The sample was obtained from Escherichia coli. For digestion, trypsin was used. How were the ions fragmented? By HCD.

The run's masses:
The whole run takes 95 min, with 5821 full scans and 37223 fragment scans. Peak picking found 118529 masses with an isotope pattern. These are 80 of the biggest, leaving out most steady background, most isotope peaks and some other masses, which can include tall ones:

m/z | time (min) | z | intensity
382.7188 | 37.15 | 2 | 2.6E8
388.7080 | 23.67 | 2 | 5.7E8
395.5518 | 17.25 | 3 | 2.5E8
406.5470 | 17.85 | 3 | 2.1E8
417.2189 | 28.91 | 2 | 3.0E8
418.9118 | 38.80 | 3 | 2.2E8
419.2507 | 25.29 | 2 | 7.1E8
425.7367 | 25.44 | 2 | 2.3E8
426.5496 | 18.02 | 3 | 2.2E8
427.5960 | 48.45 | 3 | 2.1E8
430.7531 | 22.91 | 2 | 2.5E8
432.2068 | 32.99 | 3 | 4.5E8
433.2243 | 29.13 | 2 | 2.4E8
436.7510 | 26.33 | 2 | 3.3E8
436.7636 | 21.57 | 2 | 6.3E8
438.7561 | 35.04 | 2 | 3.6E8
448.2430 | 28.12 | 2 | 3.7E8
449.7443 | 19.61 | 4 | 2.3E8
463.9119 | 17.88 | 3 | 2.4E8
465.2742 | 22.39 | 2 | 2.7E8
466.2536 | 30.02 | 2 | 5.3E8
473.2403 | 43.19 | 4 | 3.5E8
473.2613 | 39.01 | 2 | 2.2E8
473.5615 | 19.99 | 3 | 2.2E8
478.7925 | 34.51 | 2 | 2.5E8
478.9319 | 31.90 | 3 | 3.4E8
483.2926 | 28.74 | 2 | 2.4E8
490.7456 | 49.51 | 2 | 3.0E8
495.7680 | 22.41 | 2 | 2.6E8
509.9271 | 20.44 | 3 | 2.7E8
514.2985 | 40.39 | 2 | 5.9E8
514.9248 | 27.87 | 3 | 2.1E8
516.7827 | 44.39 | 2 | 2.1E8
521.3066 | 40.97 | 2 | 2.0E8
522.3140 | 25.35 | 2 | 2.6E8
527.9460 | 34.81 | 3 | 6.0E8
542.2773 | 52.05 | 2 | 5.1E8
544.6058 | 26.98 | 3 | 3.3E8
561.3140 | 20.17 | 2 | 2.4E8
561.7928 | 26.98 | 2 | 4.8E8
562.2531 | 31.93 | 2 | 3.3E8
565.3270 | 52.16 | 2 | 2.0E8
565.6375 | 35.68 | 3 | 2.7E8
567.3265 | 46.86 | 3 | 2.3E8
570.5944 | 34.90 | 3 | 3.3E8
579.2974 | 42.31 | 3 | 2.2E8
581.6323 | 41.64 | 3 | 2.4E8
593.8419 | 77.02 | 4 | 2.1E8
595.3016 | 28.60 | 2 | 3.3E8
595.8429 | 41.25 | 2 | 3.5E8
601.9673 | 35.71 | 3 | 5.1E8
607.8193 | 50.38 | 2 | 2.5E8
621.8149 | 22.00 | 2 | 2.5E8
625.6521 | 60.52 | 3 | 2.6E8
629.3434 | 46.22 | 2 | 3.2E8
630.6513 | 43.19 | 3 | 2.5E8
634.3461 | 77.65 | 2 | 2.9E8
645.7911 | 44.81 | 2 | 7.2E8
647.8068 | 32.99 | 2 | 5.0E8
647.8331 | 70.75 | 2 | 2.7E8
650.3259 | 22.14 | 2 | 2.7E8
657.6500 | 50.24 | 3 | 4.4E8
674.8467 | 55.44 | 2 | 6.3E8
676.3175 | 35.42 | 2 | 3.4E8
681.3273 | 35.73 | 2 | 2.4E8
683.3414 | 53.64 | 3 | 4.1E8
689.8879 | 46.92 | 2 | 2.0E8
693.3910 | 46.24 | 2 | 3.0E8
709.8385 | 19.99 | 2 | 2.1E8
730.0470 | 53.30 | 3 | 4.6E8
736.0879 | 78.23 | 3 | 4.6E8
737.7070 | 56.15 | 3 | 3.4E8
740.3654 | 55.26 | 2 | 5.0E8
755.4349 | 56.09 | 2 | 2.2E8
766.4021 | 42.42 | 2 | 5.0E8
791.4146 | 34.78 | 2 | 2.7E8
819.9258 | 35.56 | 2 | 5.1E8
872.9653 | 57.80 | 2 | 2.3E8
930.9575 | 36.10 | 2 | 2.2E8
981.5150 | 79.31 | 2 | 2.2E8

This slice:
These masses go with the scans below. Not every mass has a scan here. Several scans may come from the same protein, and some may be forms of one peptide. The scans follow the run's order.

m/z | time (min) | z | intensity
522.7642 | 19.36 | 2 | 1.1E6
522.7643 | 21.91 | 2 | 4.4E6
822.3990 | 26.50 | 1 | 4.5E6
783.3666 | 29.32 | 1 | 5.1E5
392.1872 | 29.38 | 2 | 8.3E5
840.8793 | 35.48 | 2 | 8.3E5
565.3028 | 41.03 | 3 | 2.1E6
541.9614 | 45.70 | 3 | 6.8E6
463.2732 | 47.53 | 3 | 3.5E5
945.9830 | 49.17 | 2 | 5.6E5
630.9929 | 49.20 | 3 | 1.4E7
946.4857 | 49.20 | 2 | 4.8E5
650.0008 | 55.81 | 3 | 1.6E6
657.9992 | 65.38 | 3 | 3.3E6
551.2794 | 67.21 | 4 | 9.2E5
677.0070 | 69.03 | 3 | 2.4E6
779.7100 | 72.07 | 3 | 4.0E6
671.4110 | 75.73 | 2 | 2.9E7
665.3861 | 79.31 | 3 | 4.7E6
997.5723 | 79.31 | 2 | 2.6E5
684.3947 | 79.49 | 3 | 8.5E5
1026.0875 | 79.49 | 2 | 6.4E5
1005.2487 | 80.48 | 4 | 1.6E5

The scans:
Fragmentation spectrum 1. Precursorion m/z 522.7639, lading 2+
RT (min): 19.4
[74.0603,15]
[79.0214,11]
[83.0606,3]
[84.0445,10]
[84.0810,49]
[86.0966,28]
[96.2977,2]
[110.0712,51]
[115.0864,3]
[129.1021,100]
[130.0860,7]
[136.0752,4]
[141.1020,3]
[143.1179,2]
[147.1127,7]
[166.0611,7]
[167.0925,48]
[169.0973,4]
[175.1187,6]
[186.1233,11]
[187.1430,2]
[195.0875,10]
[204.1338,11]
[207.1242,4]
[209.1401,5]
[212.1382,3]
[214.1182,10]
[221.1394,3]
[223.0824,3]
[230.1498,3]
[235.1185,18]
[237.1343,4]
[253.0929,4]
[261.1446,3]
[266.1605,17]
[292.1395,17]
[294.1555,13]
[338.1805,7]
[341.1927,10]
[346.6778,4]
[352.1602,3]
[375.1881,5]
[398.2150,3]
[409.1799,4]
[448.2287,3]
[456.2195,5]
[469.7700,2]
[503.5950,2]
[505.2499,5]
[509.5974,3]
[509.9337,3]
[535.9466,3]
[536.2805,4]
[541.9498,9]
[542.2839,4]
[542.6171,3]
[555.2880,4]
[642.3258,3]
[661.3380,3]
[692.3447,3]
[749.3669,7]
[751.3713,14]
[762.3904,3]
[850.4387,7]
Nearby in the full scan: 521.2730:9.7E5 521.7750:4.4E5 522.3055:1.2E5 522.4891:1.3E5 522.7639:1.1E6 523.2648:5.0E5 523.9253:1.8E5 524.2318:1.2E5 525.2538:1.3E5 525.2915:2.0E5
Possible sequences:
1) H(cam)VGGVAEYR, probability 0.15
2) (cam)-HVGGVAEYR, probability 0.10
Protein: GMP reductase (guaC, Q8X984), if the peptide is right
Labelled peaks, taking the likeliest candidate: 84.0445 (imm. E-H2O); 110.0712 (imm. H); 136.0752 (imm. Y); 167.0925 (a1); 175.1187 (y1); 214.1182 (int VGG); 266.1605 (a2); 294.1555 (b2); 338.1805 (y2); 751.3713 (y7); 850.4387 (y8)

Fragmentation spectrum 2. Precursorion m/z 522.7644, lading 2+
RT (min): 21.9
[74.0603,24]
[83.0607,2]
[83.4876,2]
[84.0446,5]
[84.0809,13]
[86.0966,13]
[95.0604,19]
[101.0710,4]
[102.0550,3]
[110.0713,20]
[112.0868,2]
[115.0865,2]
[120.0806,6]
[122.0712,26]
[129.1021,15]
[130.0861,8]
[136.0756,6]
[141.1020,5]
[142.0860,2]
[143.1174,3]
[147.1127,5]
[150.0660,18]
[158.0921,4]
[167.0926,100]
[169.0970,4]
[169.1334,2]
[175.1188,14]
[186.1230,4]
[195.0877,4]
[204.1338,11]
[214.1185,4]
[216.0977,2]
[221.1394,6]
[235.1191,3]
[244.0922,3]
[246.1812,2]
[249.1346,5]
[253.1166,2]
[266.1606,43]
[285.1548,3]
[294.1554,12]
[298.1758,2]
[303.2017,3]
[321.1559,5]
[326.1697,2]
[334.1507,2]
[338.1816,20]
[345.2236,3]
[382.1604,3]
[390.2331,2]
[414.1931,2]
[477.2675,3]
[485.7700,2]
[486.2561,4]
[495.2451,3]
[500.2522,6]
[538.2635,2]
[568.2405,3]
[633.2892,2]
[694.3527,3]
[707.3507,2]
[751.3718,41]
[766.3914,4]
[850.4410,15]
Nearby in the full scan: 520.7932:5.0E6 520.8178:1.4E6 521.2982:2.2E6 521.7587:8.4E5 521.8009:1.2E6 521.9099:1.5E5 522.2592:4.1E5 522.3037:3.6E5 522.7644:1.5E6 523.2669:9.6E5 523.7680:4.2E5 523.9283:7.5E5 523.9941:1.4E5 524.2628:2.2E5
Possible sequences:
1) (cam)-HVGGVAEYR, probability 0.65
2) H(cam)VGGVAEYR, probability 0.25
Protein: GMP reductase (guaC, Q8X984)
Labelled peaks, taking the likeliest candidate: 84.0446 (imm. E-H2O); 102.0550 (imm. E); 110.0713 (imm. H); 112.0868 (imm. R-NH3); 136.0756 (imm. Y); 158.0921 (y1-NH3); 167.0926 (a1); 175.1188 (y1); 195.0877 (b1); 214.1185 (int VGG); 266.1606 (a2); 285.1548 (int GGVA); 294.1554 (b2); 321.1559 (y2-NH3); 338.1816 (y2); 538.2635 (y4); 694.3527 (y6); 707.3507 (b7); 751.3718 (y7); 850.4410 (y8)

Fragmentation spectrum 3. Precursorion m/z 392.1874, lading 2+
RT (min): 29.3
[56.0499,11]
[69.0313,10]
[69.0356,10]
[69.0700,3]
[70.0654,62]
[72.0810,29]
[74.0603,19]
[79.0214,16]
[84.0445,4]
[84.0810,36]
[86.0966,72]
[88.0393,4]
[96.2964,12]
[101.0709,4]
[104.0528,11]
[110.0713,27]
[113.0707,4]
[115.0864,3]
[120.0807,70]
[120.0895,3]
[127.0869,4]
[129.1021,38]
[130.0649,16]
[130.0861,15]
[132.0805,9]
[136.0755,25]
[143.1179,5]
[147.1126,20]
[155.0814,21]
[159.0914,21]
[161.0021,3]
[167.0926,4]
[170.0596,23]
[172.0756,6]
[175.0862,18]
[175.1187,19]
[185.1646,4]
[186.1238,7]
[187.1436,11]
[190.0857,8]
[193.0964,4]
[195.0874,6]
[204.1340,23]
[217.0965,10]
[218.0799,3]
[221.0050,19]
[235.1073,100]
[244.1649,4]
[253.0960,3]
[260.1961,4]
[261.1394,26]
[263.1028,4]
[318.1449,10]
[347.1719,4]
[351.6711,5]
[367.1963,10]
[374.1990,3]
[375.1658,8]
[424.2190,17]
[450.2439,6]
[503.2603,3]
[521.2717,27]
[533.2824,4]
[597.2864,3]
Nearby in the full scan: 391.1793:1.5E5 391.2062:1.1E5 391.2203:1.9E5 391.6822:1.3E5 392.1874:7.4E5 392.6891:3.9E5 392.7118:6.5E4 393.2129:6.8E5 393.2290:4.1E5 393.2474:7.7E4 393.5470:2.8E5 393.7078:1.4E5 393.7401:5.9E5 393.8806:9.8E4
Possible sequences:
1) DFPGYGK, probability 0.99
Protein: Dye-decolorizing peroxidase YfeX (yfeX, P76536)
Labelled peaks: 70.0654 (imm. P); 84.0810 (imm. K-NH3); 88.0393 (a1); 120.0807 (imm. F); 127.0869 (int PG-CO); 129.1021 (y1-H2O); 130.0861 (y1-NH3); 136.0755 (imm. Y); 147.1126 (y1); 155.0814 (int PG); 186.1238 (y2-H2O); 204.1340 (y2); 235.1073 (a2); 261.1394 (y5^2); 263.1028 (b2); 318.1449 (int PGY); 367.1963 (y3); 375.1658 (int PGYG); 424.2190 (y4); 521.2717 (y5)

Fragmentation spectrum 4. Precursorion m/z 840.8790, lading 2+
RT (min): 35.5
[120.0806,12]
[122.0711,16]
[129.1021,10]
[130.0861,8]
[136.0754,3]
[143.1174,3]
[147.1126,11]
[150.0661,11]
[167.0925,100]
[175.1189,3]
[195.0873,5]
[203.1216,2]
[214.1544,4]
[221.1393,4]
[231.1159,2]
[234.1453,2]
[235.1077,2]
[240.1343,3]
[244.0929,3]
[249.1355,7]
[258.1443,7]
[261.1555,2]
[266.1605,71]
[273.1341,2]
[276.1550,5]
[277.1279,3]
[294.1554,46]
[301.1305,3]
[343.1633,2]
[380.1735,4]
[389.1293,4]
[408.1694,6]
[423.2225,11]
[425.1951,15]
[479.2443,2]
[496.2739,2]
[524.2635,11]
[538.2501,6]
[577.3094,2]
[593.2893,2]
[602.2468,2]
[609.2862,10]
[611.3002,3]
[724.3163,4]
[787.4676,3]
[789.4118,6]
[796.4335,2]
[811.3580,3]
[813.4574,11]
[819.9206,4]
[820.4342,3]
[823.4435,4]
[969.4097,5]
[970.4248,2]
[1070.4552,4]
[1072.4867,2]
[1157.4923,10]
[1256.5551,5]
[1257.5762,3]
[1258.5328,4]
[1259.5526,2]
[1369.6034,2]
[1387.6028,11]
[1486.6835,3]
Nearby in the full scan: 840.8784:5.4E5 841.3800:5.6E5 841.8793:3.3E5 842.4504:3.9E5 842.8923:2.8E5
Possible sequences:
1) (cam)-HVMVSTGTSDADFEK, probability 0.60
2) H(cam)VMVSTGTSDADFEK, probability 0.30
Protein: GMP reductase (guaC, Q8X984)
Labelled peaks, taking the likeliest candidate: 120.0806 (imm. F); 129.1021 (y1-H2O); 130.0861 (y1-NH3); 147.1126 (y1); 167.0925 (a1); 195.0873 (b1); 203.1216 (int VM-CO); 231.1159 (int VM); 258.1443 (y2-H2O); 266.1605 (a2); 276.1550 (y2); 294.1554 (b2); 389.1293 (int SDAD); 423.2225 (y3); 425.1951 (b3); 524.2635 (b4); 538.2501 (y4); 593.2893 (b5-H2O); 609.2862 (y5); 611.3002 (b5); 724.3163 (y6); 969.4097 (y9); 1070.4552 (y10); 1157.4923 (y11); 1256.5551 (y12); 1258.5328 (b12); 1369.6034 (y13-H2O); 1387.6028 (y13)

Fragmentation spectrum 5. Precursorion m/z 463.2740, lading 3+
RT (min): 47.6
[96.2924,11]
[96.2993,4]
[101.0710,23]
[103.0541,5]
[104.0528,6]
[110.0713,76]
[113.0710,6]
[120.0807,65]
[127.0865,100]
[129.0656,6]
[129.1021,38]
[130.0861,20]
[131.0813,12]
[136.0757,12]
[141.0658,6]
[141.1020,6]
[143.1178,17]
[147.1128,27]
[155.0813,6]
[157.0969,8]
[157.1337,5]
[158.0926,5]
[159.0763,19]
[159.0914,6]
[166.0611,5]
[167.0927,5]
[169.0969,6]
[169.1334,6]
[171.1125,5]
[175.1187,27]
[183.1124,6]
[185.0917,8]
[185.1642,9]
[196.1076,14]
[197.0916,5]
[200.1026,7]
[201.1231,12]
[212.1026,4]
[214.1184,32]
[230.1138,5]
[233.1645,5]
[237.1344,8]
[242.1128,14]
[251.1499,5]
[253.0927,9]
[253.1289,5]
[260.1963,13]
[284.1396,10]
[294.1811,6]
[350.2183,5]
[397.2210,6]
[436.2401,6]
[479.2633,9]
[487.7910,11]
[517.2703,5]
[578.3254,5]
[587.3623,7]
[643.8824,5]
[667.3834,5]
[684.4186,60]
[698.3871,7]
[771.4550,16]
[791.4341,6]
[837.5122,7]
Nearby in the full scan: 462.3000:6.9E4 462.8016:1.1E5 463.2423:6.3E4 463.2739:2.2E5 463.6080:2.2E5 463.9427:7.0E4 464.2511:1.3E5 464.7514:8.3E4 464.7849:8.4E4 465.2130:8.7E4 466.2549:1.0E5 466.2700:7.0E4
Possible sequences:
1) TGAALHDILHVLK, probability 0.99
Protein: Exodeoxyribonuclease 7 large subunit (xseA, Q8XAB0)
Labelled peaks: 110.0713 (imm. H); 129.1021 (y1-H2O); 130.0861 (y1-NH3); 131.0813 (a2); 141.0658 (b2-H2O); 147.1128 (y1); 159.0763 (b2); 200.1026 (int GAA); 212.1026 (b3-H2O); 230.1138 (b3); 260.1963 (y2); 350.2183 (int LHV); 479.2633 (int LHDI); 487.7910 (y8^2); 643.8824 (y12^2); 837.5122 (y7)

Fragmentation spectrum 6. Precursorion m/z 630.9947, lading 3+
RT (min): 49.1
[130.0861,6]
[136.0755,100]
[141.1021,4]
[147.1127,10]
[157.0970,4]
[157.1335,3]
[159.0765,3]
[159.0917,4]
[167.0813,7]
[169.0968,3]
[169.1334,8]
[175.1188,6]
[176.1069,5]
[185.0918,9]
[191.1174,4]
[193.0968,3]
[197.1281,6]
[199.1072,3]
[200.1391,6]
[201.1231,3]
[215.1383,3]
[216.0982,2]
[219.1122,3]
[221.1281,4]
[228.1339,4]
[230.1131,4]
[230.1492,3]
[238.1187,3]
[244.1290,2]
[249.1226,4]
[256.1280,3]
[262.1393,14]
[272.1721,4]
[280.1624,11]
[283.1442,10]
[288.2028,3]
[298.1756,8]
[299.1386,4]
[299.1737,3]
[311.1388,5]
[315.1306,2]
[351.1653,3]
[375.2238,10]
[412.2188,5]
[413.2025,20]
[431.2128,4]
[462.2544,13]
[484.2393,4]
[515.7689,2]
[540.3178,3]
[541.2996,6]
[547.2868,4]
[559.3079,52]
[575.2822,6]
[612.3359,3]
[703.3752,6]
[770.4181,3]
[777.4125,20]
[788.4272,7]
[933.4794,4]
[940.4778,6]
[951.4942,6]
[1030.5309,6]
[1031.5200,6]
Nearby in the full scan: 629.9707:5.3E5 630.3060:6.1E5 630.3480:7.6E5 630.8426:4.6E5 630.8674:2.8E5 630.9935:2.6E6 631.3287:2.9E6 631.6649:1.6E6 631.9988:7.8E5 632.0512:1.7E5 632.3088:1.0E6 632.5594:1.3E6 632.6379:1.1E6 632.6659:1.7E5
Possible sequences:
1) FTKPVTGGYYFAPSLDK, probability 0.99
Protein: Dye-decolorizing peroxidase YfeX (yfeX, P76536)
Labelled peaks: 130.0861 (y1-NH3); 136.0755 (imm. Y); 141.1021 (int AP-CO); 147.1127 (y1); 157.0970 (int PS-CO); 159.0765 (int TG); 167.0813 (int PS-H2O); 169.0968 (int AP); 169.1334 (int PV-CO); 185.0918 (int PS); 191.1174 (int FA-CO); 197.1281 (int PV); 201.1231 (int VT); 216.0982 (int TGG); 219.1122 (int FA); 221.1281 (a2); 230.1492 (int TK); 238.1187 (int APS-H2O); 244.1290 (y2-H2O); 249.1226 (b2); 256.1280 (int APS); 262.1393 (y2); 283.1442 (int YF-CO); 298.1756 (int PVT); 311.1388 (int YF); 375.2238 (y3); 412.2188 (int PVTGG); 413.2025 (int PSLD); 462.2544 (y4); 541.2996 (y5-H2O); 559.3079 (y5); 575.2822 (int PVTGGY); 612.3359 (y6-H2O); 770.4181 (b8-H2O); 777.4125 (y7); 788.4272 (b8); 933.4794 (b9-H2O); 940.4778 (y8); 951.4942 (b9)

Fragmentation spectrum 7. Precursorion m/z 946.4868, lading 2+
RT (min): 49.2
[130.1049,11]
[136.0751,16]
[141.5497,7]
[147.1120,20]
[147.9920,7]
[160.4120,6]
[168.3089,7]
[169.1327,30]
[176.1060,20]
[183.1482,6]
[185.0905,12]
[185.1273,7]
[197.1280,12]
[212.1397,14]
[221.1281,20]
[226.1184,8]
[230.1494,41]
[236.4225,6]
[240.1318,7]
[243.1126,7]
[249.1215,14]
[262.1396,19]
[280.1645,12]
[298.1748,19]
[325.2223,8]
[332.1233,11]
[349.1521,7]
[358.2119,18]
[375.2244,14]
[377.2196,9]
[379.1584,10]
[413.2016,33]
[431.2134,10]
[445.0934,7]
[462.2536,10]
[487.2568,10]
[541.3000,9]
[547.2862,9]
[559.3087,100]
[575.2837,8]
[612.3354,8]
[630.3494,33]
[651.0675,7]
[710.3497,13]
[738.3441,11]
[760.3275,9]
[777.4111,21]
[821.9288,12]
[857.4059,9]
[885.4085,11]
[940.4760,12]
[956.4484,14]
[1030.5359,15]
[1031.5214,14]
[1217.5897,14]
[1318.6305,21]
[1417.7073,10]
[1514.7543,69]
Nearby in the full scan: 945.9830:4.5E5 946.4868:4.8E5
Possible sequences:
1) FTKPVTGGYYFAPSLDK as its M+1 isotope, probability 0.99
Protein: Dye-decolorizing peroxidase YfeX (yfeX, P76536)
Labelled peaks: 136.0751 (imm. Y); 147.1120 (y1); 169.1327 (int PV-CO); 185.0905 (int PS); 197.1280 (int PV); 212.1397 (int TK-H2O); 221.1281 (a2); 230.1494 (int TK); 249.1215 (b2); 262.1396 (y2); 280.1645 (int PVT-H2O); 298.1748 (int PVT); 325.2223 (int KPV); 375.2244 (y3); 377.2196 (b3); 379.1584 (int TGGY); 413.2016 (int PSLD); 462.2536 (y4); 541.3000 (y5-H2O); 559.3087 (y5); 575.2837 (int PVTGGY); 612.3354 (y6-H2O); 630.3494 (y6); 777.4111 (y7); 821.9288 (y15^2); 940.4760 (y8); 1217.5897 (y11); 1318.6305 (y12); 1417.7073 (y13); 1514.7543 (y14)

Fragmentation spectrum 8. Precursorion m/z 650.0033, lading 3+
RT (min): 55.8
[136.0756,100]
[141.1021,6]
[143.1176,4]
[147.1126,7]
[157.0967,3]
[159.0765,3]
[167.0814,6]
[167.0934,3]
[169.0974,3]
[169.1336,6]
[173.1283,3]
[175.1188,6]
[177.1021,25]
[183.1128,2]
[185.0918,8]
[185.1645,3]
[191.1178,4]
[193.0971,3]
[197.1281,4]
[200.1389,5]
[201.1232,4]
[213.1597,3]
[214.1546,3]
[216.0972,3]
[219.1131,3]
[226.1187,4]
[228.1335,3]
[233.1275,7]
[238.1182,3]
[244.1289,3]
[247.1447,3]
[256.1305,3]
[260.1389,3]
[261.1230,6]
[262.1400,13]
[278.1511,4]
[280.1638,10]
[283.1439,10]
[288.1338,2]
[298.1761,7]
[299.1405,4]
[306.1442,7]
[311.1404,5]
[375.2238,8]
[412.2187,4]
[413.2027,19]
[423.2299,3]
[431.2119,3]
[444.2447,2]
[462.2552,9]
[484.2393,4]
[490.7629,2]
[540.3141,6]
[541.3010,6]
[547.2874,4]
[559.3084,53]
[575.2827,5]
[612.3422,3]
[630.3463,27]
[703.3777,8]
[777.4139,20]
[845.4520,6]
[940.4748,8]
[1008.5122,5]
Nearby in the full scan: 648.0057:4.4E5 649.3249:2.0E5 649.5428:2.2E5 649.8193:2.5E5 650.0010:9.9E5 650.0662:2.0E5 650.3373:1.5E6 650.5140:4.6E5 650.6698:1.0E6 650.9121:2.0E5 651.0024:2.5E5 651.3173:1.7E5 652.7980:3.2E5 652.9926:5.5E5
Compared with scan 6, the neutral mass is about 57.03 Da heavier. Shared peaks include scan 6's y1, y2, y3, y4, y5, y7 and y8. Shifted by that mass: that scan's b2 to 306.1442, b8 to 845.4520, b9 to 1008.5122.
Possible sequences:
1) (cam)-FTKPVTGGYYFAPSLDK, probability 0.70
Protein: Dye-decolorizing peroxidase YfeX (yfeX, P76536), if the peptide is right
Labelled peaks: 136.0756 (imm. Y); 141.1021 (int AP-CO); 147.1126 (y1); 157.0967 (int PS-CO); 159.0765 (int TG); 167.0814 (int PS-H2O); 169.0974 (int AP); 169.1336 (int PV-CO); 173.1283 (int VT-CO); 177.1021 (a1); 183.1128 (int VT-H2O); 185.0918 (int PS); 191.1178 (int FA-CO); 197.1281 (int PV); 201.1232 (int VT); 216.0972 (int TGG); 219.1131 (int FA); 238.1182 (int APS-H2O); 244.1289 (y2-H2O); 256.1305 (int APS); 262.1400 (y2); 278.1511 (a2); 280.1638 (int PVT-H2O); 283.1439 (int YF-CO); 288.1338 (b2-H2O); 298.1761 (int PVT); 306.1442 (b2); 311.1404 (int YF); 375.2238 (y3); 412.2187 (int PVTGG); 413.2027 (int PSLD); 423.2299 (b8^2); 444.2447 (y4-H2O); 462.2552 (y4); 541.3010 (y5-H2O); 559.3084 (y5); 575.2827 (int PVTGGY); 630.3463 (y6); 777.4139 (y7); 845.4520 (b8); 940.4748 (y8); 1008.5122 (b9)

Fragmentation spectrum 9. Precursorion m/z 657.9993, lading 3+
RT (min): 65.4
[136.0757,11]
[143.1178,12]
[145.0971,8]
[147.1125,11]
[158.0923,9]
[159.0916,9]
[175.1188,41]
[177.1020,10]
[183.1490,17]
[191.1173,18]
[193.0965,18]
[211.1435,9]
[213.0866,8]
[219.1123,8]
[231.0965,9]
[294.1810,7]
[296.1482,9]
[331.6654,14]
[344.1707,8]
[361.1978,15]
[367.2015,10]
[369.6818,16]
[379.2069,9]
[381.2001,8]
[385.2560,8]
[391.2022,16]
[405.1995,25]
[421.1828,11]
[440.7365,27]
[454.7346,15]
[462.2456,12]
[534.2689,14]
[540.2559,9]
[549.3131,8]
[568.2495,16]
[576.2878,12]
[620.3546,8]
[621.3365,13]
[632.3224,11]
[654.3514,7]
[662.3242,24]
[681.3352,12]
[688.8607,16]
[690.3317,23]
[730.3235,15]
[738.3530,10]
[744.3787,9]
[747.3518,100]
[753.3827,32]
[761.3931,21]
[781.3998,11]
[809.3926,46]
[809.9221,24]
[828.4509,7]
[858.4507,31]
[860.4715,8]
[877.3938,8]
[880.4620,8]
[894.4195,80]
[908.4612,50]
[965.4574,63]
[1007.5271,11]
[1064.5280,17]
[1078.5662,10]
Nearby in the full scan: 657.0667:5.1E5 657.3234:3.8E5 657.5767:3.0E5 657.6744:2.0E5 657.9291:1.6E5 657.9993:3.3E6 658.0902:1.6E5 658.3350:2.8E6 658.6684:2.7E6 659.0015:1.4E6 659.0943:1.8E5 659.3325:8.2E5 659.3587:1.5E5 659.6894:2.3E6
Possible sequences:
1) FPDAHLGAVVAFGNNTWR, probability 0.99
Protein: Dye-decolorizing peroxidase YfeX (yfeX, P76536)
Labelled peaks: 158.0923 (y1-NH3); 159.0916 (imm. W); 175.1188 (y1); 191.1173 (int AF-CO); 213.0866 (int PD); 219.1123 (int AF); 344.1707 (y2-NH3); 361.1978 (y2); 369.6818 (b7^2); 379.2069 (int AHLG); 405.1995 (b8^2); 421.1828 (int PDAH); 454.7346 (b9^2); 462.2456 (y3); 534.2689 (int PDAHL); 540.2559 (a5); 568.2495 (b5); 576.2878 (y4); 681.3352 (b6); 690.3317 (y5); 730.3235 (y6-NH3); 738.3530 (b7); 747.3518 (y6); 781.3998 (a8); 809.3926 (b8); 877.3938 (y7-NH3); 880.4620 (a9); 894.4195 (y7); 908.4612 (b9); 965.4574 (y8); 1007.5271 (b10); 1064.5280 (y9); 1078.5662 (b11)

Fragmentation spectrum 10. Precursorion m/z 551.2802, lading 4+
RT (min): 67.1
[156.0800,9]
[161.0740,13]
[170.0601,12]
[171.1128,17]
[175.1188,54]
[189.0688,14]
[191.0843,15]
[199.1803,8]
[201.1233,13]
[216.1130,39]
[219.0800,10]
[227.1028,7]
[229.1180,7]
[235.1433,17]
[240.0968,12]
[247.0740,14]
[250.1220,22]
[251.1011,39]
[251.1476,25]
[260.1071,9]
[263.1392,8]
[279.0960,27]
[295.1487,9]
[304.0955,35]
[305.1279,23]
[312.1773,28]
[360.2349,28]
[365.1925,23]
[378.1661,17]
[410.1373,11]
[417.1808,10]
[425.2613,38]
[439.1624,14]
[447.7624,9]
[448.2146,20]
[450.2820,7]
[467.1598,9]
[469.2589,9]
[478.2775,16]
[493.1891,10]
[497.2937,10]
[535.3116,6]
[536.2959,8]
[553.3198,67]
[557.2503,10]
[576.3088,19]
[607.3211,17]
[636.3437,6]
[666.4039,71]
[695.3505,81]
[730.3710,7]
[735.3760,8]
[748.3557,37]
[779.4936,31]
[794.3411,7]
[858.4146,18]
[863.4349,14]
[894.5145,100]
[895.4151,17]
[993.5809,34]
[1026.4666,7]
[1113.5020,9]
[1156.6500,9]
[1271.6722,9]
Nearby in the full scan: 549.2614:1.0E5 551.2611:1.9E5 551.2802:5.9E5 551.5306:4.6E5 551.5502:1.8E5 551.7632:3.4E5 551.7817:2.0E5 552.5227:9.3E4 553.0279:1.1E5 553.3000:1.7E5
Possible sequences:
1) LHNIEQQLLSMFGDTDGKR, probability 0.99
Protein: Dye-decolorizing peroxidase YfeX (yfeX, P76536)
Labelled peaks: 175.1188 (y1); 250.1220 (y7^3); 251.1476 (b2); 360.2349 (y3); 365.1925 (b3); 448.2146 (y8^2); 450.2820 (a4); 478.2775 (b4); 536.2959 (b9-H2O^2); 557.2503 (y10^2); 576.3088 (y5); 607.3211 (b5); 735.3760 (b6); 748.3557 (y7); 863.4349 (b7); 895.4151 (y8); 1026.4666 (y9); 1113.5020 (y10)

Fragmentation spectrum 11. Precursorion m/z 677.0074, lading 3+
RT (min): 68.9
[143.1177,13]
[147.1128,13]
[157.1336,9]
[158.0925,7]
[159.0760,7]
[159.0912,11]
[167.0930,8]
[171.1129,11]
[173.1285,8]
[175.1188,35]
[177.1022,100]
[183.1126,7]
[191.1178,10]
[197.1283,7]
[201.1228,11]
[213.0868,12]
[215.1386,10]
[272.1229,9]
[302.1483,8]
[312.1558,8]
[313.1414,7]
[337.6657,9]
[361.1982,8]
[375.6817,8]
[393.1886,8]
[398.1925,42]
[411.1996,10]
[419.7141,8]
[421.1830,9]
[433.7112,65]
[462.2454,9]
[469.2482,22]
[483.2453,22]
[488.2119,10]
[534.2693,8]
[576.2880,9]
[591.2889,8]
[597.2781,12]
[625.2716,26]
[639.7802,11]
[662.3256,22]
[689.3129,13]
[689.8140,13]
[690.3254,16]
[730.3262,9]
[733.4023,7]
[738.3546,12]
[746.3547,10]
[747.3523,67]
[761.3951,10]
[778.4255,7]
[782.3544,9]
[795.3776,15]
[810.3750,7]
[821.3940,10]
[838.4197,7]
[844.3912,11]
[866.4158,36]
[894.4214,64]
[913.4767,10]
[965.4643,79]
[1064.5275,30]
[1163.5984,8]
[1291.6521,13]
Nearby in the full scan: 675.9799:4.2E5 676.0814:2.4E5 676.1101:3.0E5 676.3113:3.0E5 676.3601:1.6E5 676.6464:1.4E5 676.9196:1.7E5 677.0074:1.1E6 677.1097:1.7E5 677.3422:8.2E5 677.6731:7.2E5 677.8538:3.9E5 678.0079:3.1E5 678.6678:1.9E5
Relative to scan 9, this peptide measures about 57.02 Da heavier. The peaks in common include that scan's y2, y3, y4, y5, y6, y7, y8 and y9. Moved by the same mass, divided by the ion's charge: scan 9's b5 to 625.2716, b6 to 738.3546, b7 to 795.3776, b7^2 to 398.1925, b8 to 866.4158.
Possible sequences:
1) (cam)-FPDAHLGAVVAFGNNTWR, probability 0.70
Protein: Dye-decolorizing peroxidase YfeX (yfeX, P76536), if the peptide is right
Labelled peaks: 143.1177 (int LG-CO); 158.0925 (y1-NH3); 159.0912 (imm. W); 171.1129 (int LG); 175.1188 (y1); 177.1022 (a1); 213.0868 (int PD); 302.1483 (b2); 313.1414 (b5^2); 361.1982 (y2); 398.1925 (b7^2); 421.1830 (int PDAH); 433.7112 (b8^2); 462.2454 (y3); 483.2453 (b9^2); 488.2119 (b4); 534.2693 (int PDAHL); 576.2880 (y4); 591.2889 (int PDAHLG); 597.2781 (a5); 625.2716 (b5); 690.3254 (y5); 730.3262 (y6-NH3); 738.3546 (b6); 747.3523 (y6); 795.3776 (b7); 838.4197 (a8); 866.4158 (b8); 894.4214 (y7); 965.4643 (y8); 1064.5275 (y9); 1163.5984 (y10); 1291.6521 (y12)

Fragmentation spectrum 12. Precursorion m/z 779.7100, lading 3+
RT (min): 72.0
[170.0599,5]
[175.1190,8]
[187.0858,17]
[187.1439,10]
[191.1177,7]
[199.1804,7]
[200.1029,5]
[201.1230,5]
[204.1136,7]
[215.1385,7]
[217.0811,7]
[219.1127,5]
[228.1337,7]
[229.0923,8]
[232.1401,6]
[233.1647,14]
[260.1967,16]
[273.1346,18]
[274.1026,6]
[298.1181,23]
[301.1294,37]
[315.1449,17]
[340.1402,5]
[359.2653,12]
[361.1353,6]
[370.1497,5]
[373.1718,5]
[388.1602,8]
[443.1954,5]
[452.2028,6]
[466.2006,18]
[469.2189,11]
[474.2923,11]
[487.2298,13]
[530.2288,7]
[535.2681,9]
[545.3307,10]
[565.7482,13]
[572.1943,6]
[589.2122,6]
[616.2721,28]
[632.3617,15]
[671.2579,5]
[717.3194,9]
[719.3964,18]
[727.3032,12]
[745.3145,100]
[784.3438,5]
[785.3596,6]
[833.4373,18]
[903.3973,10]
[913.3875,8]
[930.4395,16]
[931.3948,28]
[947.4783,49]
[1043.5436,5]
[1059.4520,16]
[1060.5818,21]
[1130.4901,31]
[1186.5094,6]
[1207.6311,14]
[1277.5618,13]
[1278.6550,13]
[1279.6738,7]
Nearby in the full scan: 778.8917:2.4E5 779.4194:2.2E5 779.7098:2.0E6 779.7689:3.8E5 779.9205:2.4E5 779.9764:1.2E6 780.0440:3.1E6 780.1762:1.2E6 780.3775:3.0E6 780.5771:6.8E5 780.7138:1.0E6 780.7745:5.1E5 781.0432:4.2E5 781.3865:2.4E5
Possible sequences:
1) HYSVEEWQAFINNSSADVLK, probability 0.99
Protein: GMP reductase (guaC, Q8X984)
Labelled peaks: 191.1177 (int AF-CO); 200.1029 (int QA); 219.1127 (int AF); 228.1337 (int IN); 229.0923 (int NN); 260.1967 (y2); 273.1346 (a2); 274.1026 (int SAD); 301.1294 (b2); 315.1449 (int WQ); 359.2653 (y3); 361.1353 (int SSAD); 370.1497 (b3-H2O); 373.1718 (int SADV); 388.1602 (b3); 466.2006 (b7^2); 469.2189 (b4-H2O); 474.2923 (y4); 487.2298 (b4); 530.2288 (b8^2); 545.3307 (y5); 565.7482 (b9^2); 616.2721 (b5); 632.3617 (y6); 717.3194 (a6); 719.3964 (y7); 727.3032 (b6-H2O); 745.3145 (b6); 833.4373 (y8); 903.3973 (a7); 913.3875 (b7-H2O); 931.3948 (b7); 947.4783 (y9); 1043.5436 (y10-NH3); 1059.4520 (b8); 1130.4901 (b9); 1207.6311 (y11); 1277.5618 (b10)

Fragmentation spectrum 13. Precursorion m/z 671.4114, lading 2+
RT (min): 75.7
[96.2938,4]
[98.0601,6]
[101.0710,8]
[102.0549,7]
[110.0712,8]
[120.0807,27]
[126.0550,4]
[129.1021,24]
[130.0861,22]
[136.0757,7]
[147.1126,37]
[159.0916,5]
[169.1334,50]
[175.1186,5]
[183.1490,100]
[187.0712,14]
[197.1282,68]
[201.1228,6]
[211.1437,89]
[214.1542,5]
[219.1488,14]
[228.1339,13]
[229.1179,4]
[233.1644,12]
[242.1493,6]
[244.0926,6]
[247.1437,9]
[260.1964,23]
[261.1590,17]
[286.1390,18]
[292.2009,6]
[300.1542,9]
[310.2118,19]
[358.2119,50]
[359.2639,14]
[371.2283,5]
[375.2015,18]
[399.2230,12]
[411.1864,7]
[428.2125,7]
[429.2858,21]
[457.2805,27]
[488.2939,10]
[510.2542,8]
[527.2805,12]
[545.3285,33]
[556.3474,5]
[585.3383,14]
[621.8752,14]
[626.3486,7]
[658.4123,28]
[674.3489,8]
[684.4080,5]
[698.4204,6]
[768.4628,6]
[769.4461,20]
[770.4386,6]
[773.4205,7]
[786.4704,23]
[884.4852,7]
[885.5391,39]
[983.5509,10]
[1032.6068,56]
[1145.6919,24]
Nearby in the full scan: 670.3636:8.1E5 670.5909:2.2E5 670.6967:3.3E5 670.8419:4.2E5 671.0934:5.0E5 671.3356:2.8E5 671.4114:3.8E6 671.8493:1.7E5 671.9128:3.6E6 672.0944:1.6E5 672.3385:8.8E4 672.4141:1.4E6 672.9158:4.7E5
Possible sequences:
1) VPLFVQIGEVIK, probability 0.99
Protein: Elongation factor P (efp, P0A6N6)
Labelled peaks: 101.0710 (imm. Q); 102.0549 (imm. E); 120.0807 (imm. F); 129.1021 (y1-H2O); 130.0861 (y1-NH3); 147.1126 (y1); 169.1334 (a2); 183.1490 (int PL-CO); 187.0712 (int GE); 197.1282 (b2); 201.1228 (int EV-CO); 211.1437 (int PL); 214.1542 (int QI-CO); 219.1488 (int FV-CO); 228.1339 (int VQ); 229.1179 (int EV); 233.1644 (int LF-CO); 242.1493 (int QI); 247.1437 (int FV); 260.1964 (y2); 261.1590 (int LF); 286.1390 (int GEV); 292.2009 (b3-H2O); 300.1542 (int IGE); 310.2118 (b3); 358.2119 (int PLF); 359.2639 (y3); 375.2015 (int FVQ); 399.2230 (int IGEV); 428.2125 (int QIGE); 429.2858 (a4); 457.2805 (b4); 545.3285 (y5); 556.3474 (b5); 585.3383 (int PLFVQ); 621.8752 (y11^2); 658.4123 (y6); 684.4080 (b6); 698.4204 (int PLFVQI); 768.4628 (y7-H2O); 769.4461 (y7-NH3); 786.4704 (y7); 885.5391 (y8); 983.5509 (b9); 1032.6068 (y9); 1145.6919 (y10)

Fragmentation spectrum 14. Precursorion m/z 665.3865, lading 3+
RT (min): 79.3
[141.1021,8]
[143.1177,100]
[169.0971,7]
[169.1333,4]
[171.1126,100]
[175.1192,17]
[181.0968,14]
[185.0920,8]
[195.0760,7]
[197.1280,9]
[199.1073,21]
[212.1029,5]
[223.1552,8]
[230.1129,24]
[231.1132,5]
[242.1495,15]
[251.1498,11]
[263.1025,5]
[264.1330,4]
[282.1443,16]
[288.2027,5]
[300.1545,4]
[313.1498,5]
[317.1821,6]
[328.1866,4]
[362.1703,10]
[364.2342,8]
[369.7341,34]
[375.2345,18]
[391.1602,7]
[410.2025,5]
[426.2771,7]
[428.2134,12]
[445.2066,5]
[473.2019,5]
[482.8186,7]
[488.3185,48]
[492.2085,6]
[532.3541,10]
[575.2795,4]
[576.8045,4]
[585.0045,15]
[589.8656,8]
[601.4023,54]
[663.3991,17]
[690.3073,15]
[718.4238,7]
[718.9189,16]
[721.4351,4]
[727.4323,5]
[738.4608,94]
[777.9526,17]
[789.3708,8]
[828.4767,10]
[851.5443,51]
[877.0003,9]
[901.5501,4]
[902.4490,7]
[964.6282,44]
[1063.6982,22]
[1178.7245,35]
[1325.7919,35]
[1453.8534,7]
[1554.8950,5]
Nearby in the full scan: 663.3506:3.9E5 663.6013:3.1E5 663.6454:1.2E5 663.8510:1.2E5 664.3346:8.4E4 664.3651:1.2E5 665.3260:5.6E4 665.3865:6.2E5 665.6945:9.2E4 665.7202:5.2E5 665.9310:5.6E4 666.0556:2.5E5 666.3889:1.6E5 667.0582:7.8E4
Possible sequences:
1) GLAPTTQFDVLIHILSLR, probability 0.99
Protein: Dye-decolorizing peroxidase YfeX (yfeX, P76536)
Labelled peaks: 141.1021 (int AP-CO); 143.1177 (a2); 169.0971 (int AP); 171.1126 (b2); 175.1192 (y1); 181.0968 (int PT-H2O); 199.1073 (int PT); 212.1029 (int TQ-H2O); 223.1552 (int IH-CO); 230.1129 (int TQ); 242.1495 (b3); 251.1498 (int IH); 263.1025 (int FD); 282.1443 (int PTT-H2O); 288.2027 (y2); 300.1545 (int PTT); 328.1866 (int DVL); 362.1703 (int FDV); 364.2342 (int LIH); 369.7341 (y6^2); 375.2345 (y3); 391.1602 (int QFD); 426.2771 (y7^2); 428.2134 (int PTTQ); 482.8186 (y8^2); 488.3185 (y4); 492.2085 (int TQFD); 532.3541 (y9^2); 575.2795 (int PTTQF); 585.0045 (y15^3); 589.8656 (y10^2); 601.4023 (y5); 663.3991 (y11^2); 690.3073 (int PTTQFD); 718.4238 (y12-H2O^2); 718.9189 (y12-NH3^2); 721.4351 (y6-NH3); 727.4323 (y12^2); 738.4608 (y6); 777.9526 (y13^2); 828.4767 (y14^2); 851.5443 (y7); 877.0003 (y15^2); 964.6282 (y8); 1063.6982 (y9); 1178.7245 (y10); 1325.7919 (y11); 1453.8534 (y12); 1554.8950 (y13)

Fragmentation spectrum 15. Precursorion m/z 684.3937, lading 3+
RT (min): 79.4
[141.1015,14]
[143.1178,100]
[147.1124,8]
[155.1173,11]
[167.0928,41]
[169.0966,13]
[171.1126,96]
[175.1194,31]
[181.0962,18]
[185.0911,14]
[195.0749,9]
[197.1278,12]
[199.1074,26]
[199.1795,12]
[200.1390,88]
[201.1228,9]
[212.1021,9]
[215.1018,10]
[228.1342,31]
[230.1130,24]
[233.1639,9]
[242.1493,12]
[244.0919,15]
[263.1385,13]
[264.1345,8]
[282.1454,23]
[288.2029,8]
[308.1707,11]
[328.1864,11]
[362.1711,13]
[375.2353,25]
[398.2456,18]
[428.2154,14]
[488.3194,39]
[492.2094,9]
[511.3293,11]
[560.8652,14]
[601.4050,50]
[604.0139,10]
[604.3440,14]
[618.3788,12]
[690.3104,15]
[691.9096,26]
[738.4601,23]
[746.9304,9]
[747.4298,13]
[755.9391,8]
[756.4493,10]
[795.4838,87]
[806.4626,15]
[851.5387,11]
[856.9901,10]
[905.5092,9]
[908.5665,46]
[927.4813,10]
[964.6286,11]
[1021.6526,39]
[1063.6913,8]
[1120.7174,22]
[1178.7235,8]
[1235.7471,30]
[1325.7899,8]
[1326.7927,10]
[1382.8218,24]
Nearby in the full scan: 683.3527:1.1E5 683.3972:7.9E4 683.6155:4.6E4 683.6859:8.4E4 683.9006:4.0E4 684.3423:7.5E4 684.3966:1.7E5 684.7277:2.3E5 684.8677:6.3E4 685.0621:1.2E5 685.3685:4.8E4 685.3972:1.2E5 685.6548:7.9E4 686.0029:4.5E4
Compared with scan 14, the neutral mass is about 57.02 Da heavier. The peaks in common include that scan's b2, b3, y1, y2, y3, y4 and y5. Moved by the same mass, divided by the ion's charge: scan 14's y6 to 795.4838, y6^2 to 398.2456, y7 to 908.5665, y8 to 1021.6526, y8^2 to 511.3293.
Possible sequences:
1) GLAPTTQFDVLIH(cam)ILSLR, probability 0.90
Protein: Dye-decolorizing peroxidase YfeX (yfeX, P76536)
Labelled peaks: 141.1015 (int AP-CO); 143.1178 (a2); 169.0966 (int AP); 171.1126 (b2); 175.1194 (y1); 181.0962 (int PT-H2O); 199.1074 (int PT); 201.1228 (int LS); 212.1021 (int TQ-H2O); 215.1018 (int DV); 230.1130 (int TQ); 242.1493 (b3); 288.2029 (y2); 308.1707 (int IH(cam)); 328.1864 (int DVL); 362.1711 (int FDV); 375.2353 (y3); 398.2456 (y6^2); 428.2154 (int PTTQ); 488.3194 (y4); 492.2094 (int TQFD); 511.3293 (y8^2); 560.8652 (y9^2); 601.4050 (y5); 604.0139 (y15^3); 604.3440 (y15^3 13C); 618.3788 (y10^2); 690.3104 (int PTTQFD); 691.9096 (y11^2); 746.9304 (y12-H2O^2); 747.4298 (y12-NH3^2); 755.9391 (y12^2); 795.4838 (y6); 806.4626 (y13^2); 856.9901 (y14^2); 905.5092 (y15^2); 908.5665 (y7); 1021.6526 (y8); 1120.7174 (y9); 1235.7471 (y10); 1382.8218 (y11)

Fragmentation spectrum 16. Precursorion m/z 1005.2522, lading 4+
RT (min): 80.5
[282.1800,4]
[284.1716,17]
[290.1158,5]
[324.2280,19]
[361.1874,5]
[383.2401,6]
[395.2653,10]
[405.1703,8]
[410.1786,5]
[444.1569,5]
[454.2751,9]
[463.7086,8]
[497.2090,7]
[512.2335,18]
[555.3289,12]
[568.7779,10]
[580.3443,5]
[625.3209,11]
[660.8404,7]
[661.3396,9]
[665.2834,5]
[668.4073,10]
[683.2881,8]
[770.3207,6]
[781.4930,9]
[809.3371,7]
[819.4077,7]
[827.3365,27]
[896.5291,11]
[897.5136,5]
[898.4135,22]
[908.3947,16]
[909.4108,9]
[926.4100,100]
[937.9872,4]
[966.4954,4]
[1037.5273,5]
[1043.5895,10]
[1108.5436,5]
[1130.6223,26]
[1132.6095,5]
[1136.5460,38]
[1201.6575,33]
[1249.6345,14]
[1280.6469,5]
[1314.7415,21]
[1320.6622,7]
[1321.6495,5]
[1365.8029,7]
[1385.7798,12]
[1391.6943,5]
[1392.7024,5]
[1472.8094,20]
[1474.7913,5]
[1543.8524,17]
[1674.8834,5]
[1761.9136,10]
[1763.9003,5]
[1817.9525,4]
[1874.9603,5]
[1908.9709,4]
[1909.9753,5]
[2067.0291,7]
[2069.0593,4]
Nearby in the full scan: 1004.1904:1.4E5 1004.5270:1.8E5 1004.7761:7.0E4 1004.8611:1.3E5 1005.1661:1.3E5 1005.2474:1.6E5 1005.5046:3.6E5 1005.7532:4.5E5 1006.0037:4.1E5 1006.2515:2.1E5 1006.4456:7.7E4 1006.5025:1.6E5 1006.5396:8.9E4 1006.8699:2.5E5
Possible sequences:
1) HSGQSWSGVPIIAANMDTVGTFSMASALASFDILTAVHK, probability 0.99
Protein: GMP reductase (guaC, Q8X984)
Labelled peaks: 284.1716 (y2); 290.1158 (int SMA); 324.2280 (int PII); 383.2401 (y3); 395.2653 (int PIIA); 405.1703 (b8-H2O^2); 410.1786 (b4); 454.2751 (y4); 463.7086 (b9^2); 497.2090 (b5); 512.2335 (b10^2); 555.3289 (y5); 568.7779 (b11^2); 580.3443 (int PIIAAN); 625.3209 (b12^2); 660.8404 (b13^2); 661.3396 (b13^2 13C); 665.2834 (b6-H2O); 668.4073 (y6); 683.2881 (b6); 770.3207 (b7); 781.4930 (y7); 809.3371 (b8-H2O); 827.3365 (b8); 896.5291 (y8); 898.4135 (a9); 908.3947 (b9-H2O); 926.4100 (b9); 1043.5895 (y9); 1130.6223 (y10); 1136.5460 (b11); 1201.6575 (y11); 1249.6345 (b12); 1314.7415 (y12); 1320.6622 (b13); 1385.7798 (y13); 1391.6943 (b14); 1392.7024 (b14 13C); 1472.8094 (y14); 1543.8524 (y15); 1674.8834 (y16); 1761.9136 (y17); 1908.9709 (y18); 1909.9753 (y18 13C)

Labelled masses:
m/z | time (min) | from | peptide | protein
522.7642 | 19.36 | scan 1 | H(cam)VGGVAEYR (only a guess) | guaC, if the peptide is right
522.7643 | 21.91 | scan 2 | (cam)-HVGGVAEYR (site uncertain) | guaC
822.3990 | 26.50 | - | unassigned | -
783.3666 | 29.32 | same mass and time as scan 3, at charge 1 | DFPGYGK | yfeX
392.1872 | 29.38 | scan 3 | DFPGYGK | yfeX
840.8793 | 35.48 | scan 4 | (cam)-HVMVSTGTSDADFEK (site uncertain) | guaC
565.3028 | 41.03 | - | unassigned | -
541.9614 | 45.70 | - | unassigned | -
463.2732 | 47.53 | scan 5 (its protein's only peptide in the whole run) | TGAALHDILHVLK | xseA (rests on one peptide)
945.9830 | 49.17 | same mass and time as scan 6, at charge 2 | FTKPVTGGYYFAPSLDK | yfeX
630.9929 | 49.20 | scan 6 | FTKPVTGGYYFAPSLDK | yfeX
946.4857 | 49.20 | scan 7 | FTKPVTGGYYFAPSLDK as its M+1 isotope | yfeX
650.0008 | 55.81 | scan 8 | (cam)-FTKPVTGGYYFAPSLDK (uncertain) | yfeX, if the peptide is right
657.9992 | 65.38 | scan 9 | FPDAHLGAVVAFGNNTWR | yfeX
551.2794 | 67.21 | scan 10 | LHNIEQQLLSMFGDTDGKR | yfeX
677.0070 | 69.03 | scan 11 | (cam)-FPDAHLGAVVAFGNNTWR (uncertain) | yfeX, if the peptide is right
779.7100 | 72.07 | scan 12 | HYSVEEWQAFINNSSADVLK | guaC
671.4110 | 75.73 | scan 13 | VPLFVQIGEVIK | efp
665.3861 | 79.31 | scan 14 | GLAPTTQFDVLIHILSLR | yfeX
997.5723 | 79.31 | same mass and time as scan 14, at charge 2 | GLAPTTQFDVLIHILSLR | yfeX
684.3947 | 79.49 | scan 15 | GLAPTTQFDVLIH(cam)ILSLR | yfeX
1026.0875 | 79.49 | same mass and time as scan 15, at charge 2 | GLAPTTQFDVLIH(cam)ILSLR | yfeX
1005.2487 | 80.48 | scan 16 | HSGQSWSGVPIIAANMDTVGTFSMASALASFDILTAVHK | guaC

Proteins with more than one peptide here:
- Scans 2, 4, 12 and 16: 4 peptides of GMP reductase (guaC, Q8X984). These scans cover residues 39-112 and 278-286 of its 347 residues. Scan 1 may belong here too.
- Scans 3, 6, 7, 9, 10, 14 and 15: 5 peptides of Dye-decolorizing peroxidase YfeX (yfeX, P76536). These scans cover residues 48-65, 78-102, 255-273 and 279-295 of its 299 residues. Scans 8 and 11 may belong here too.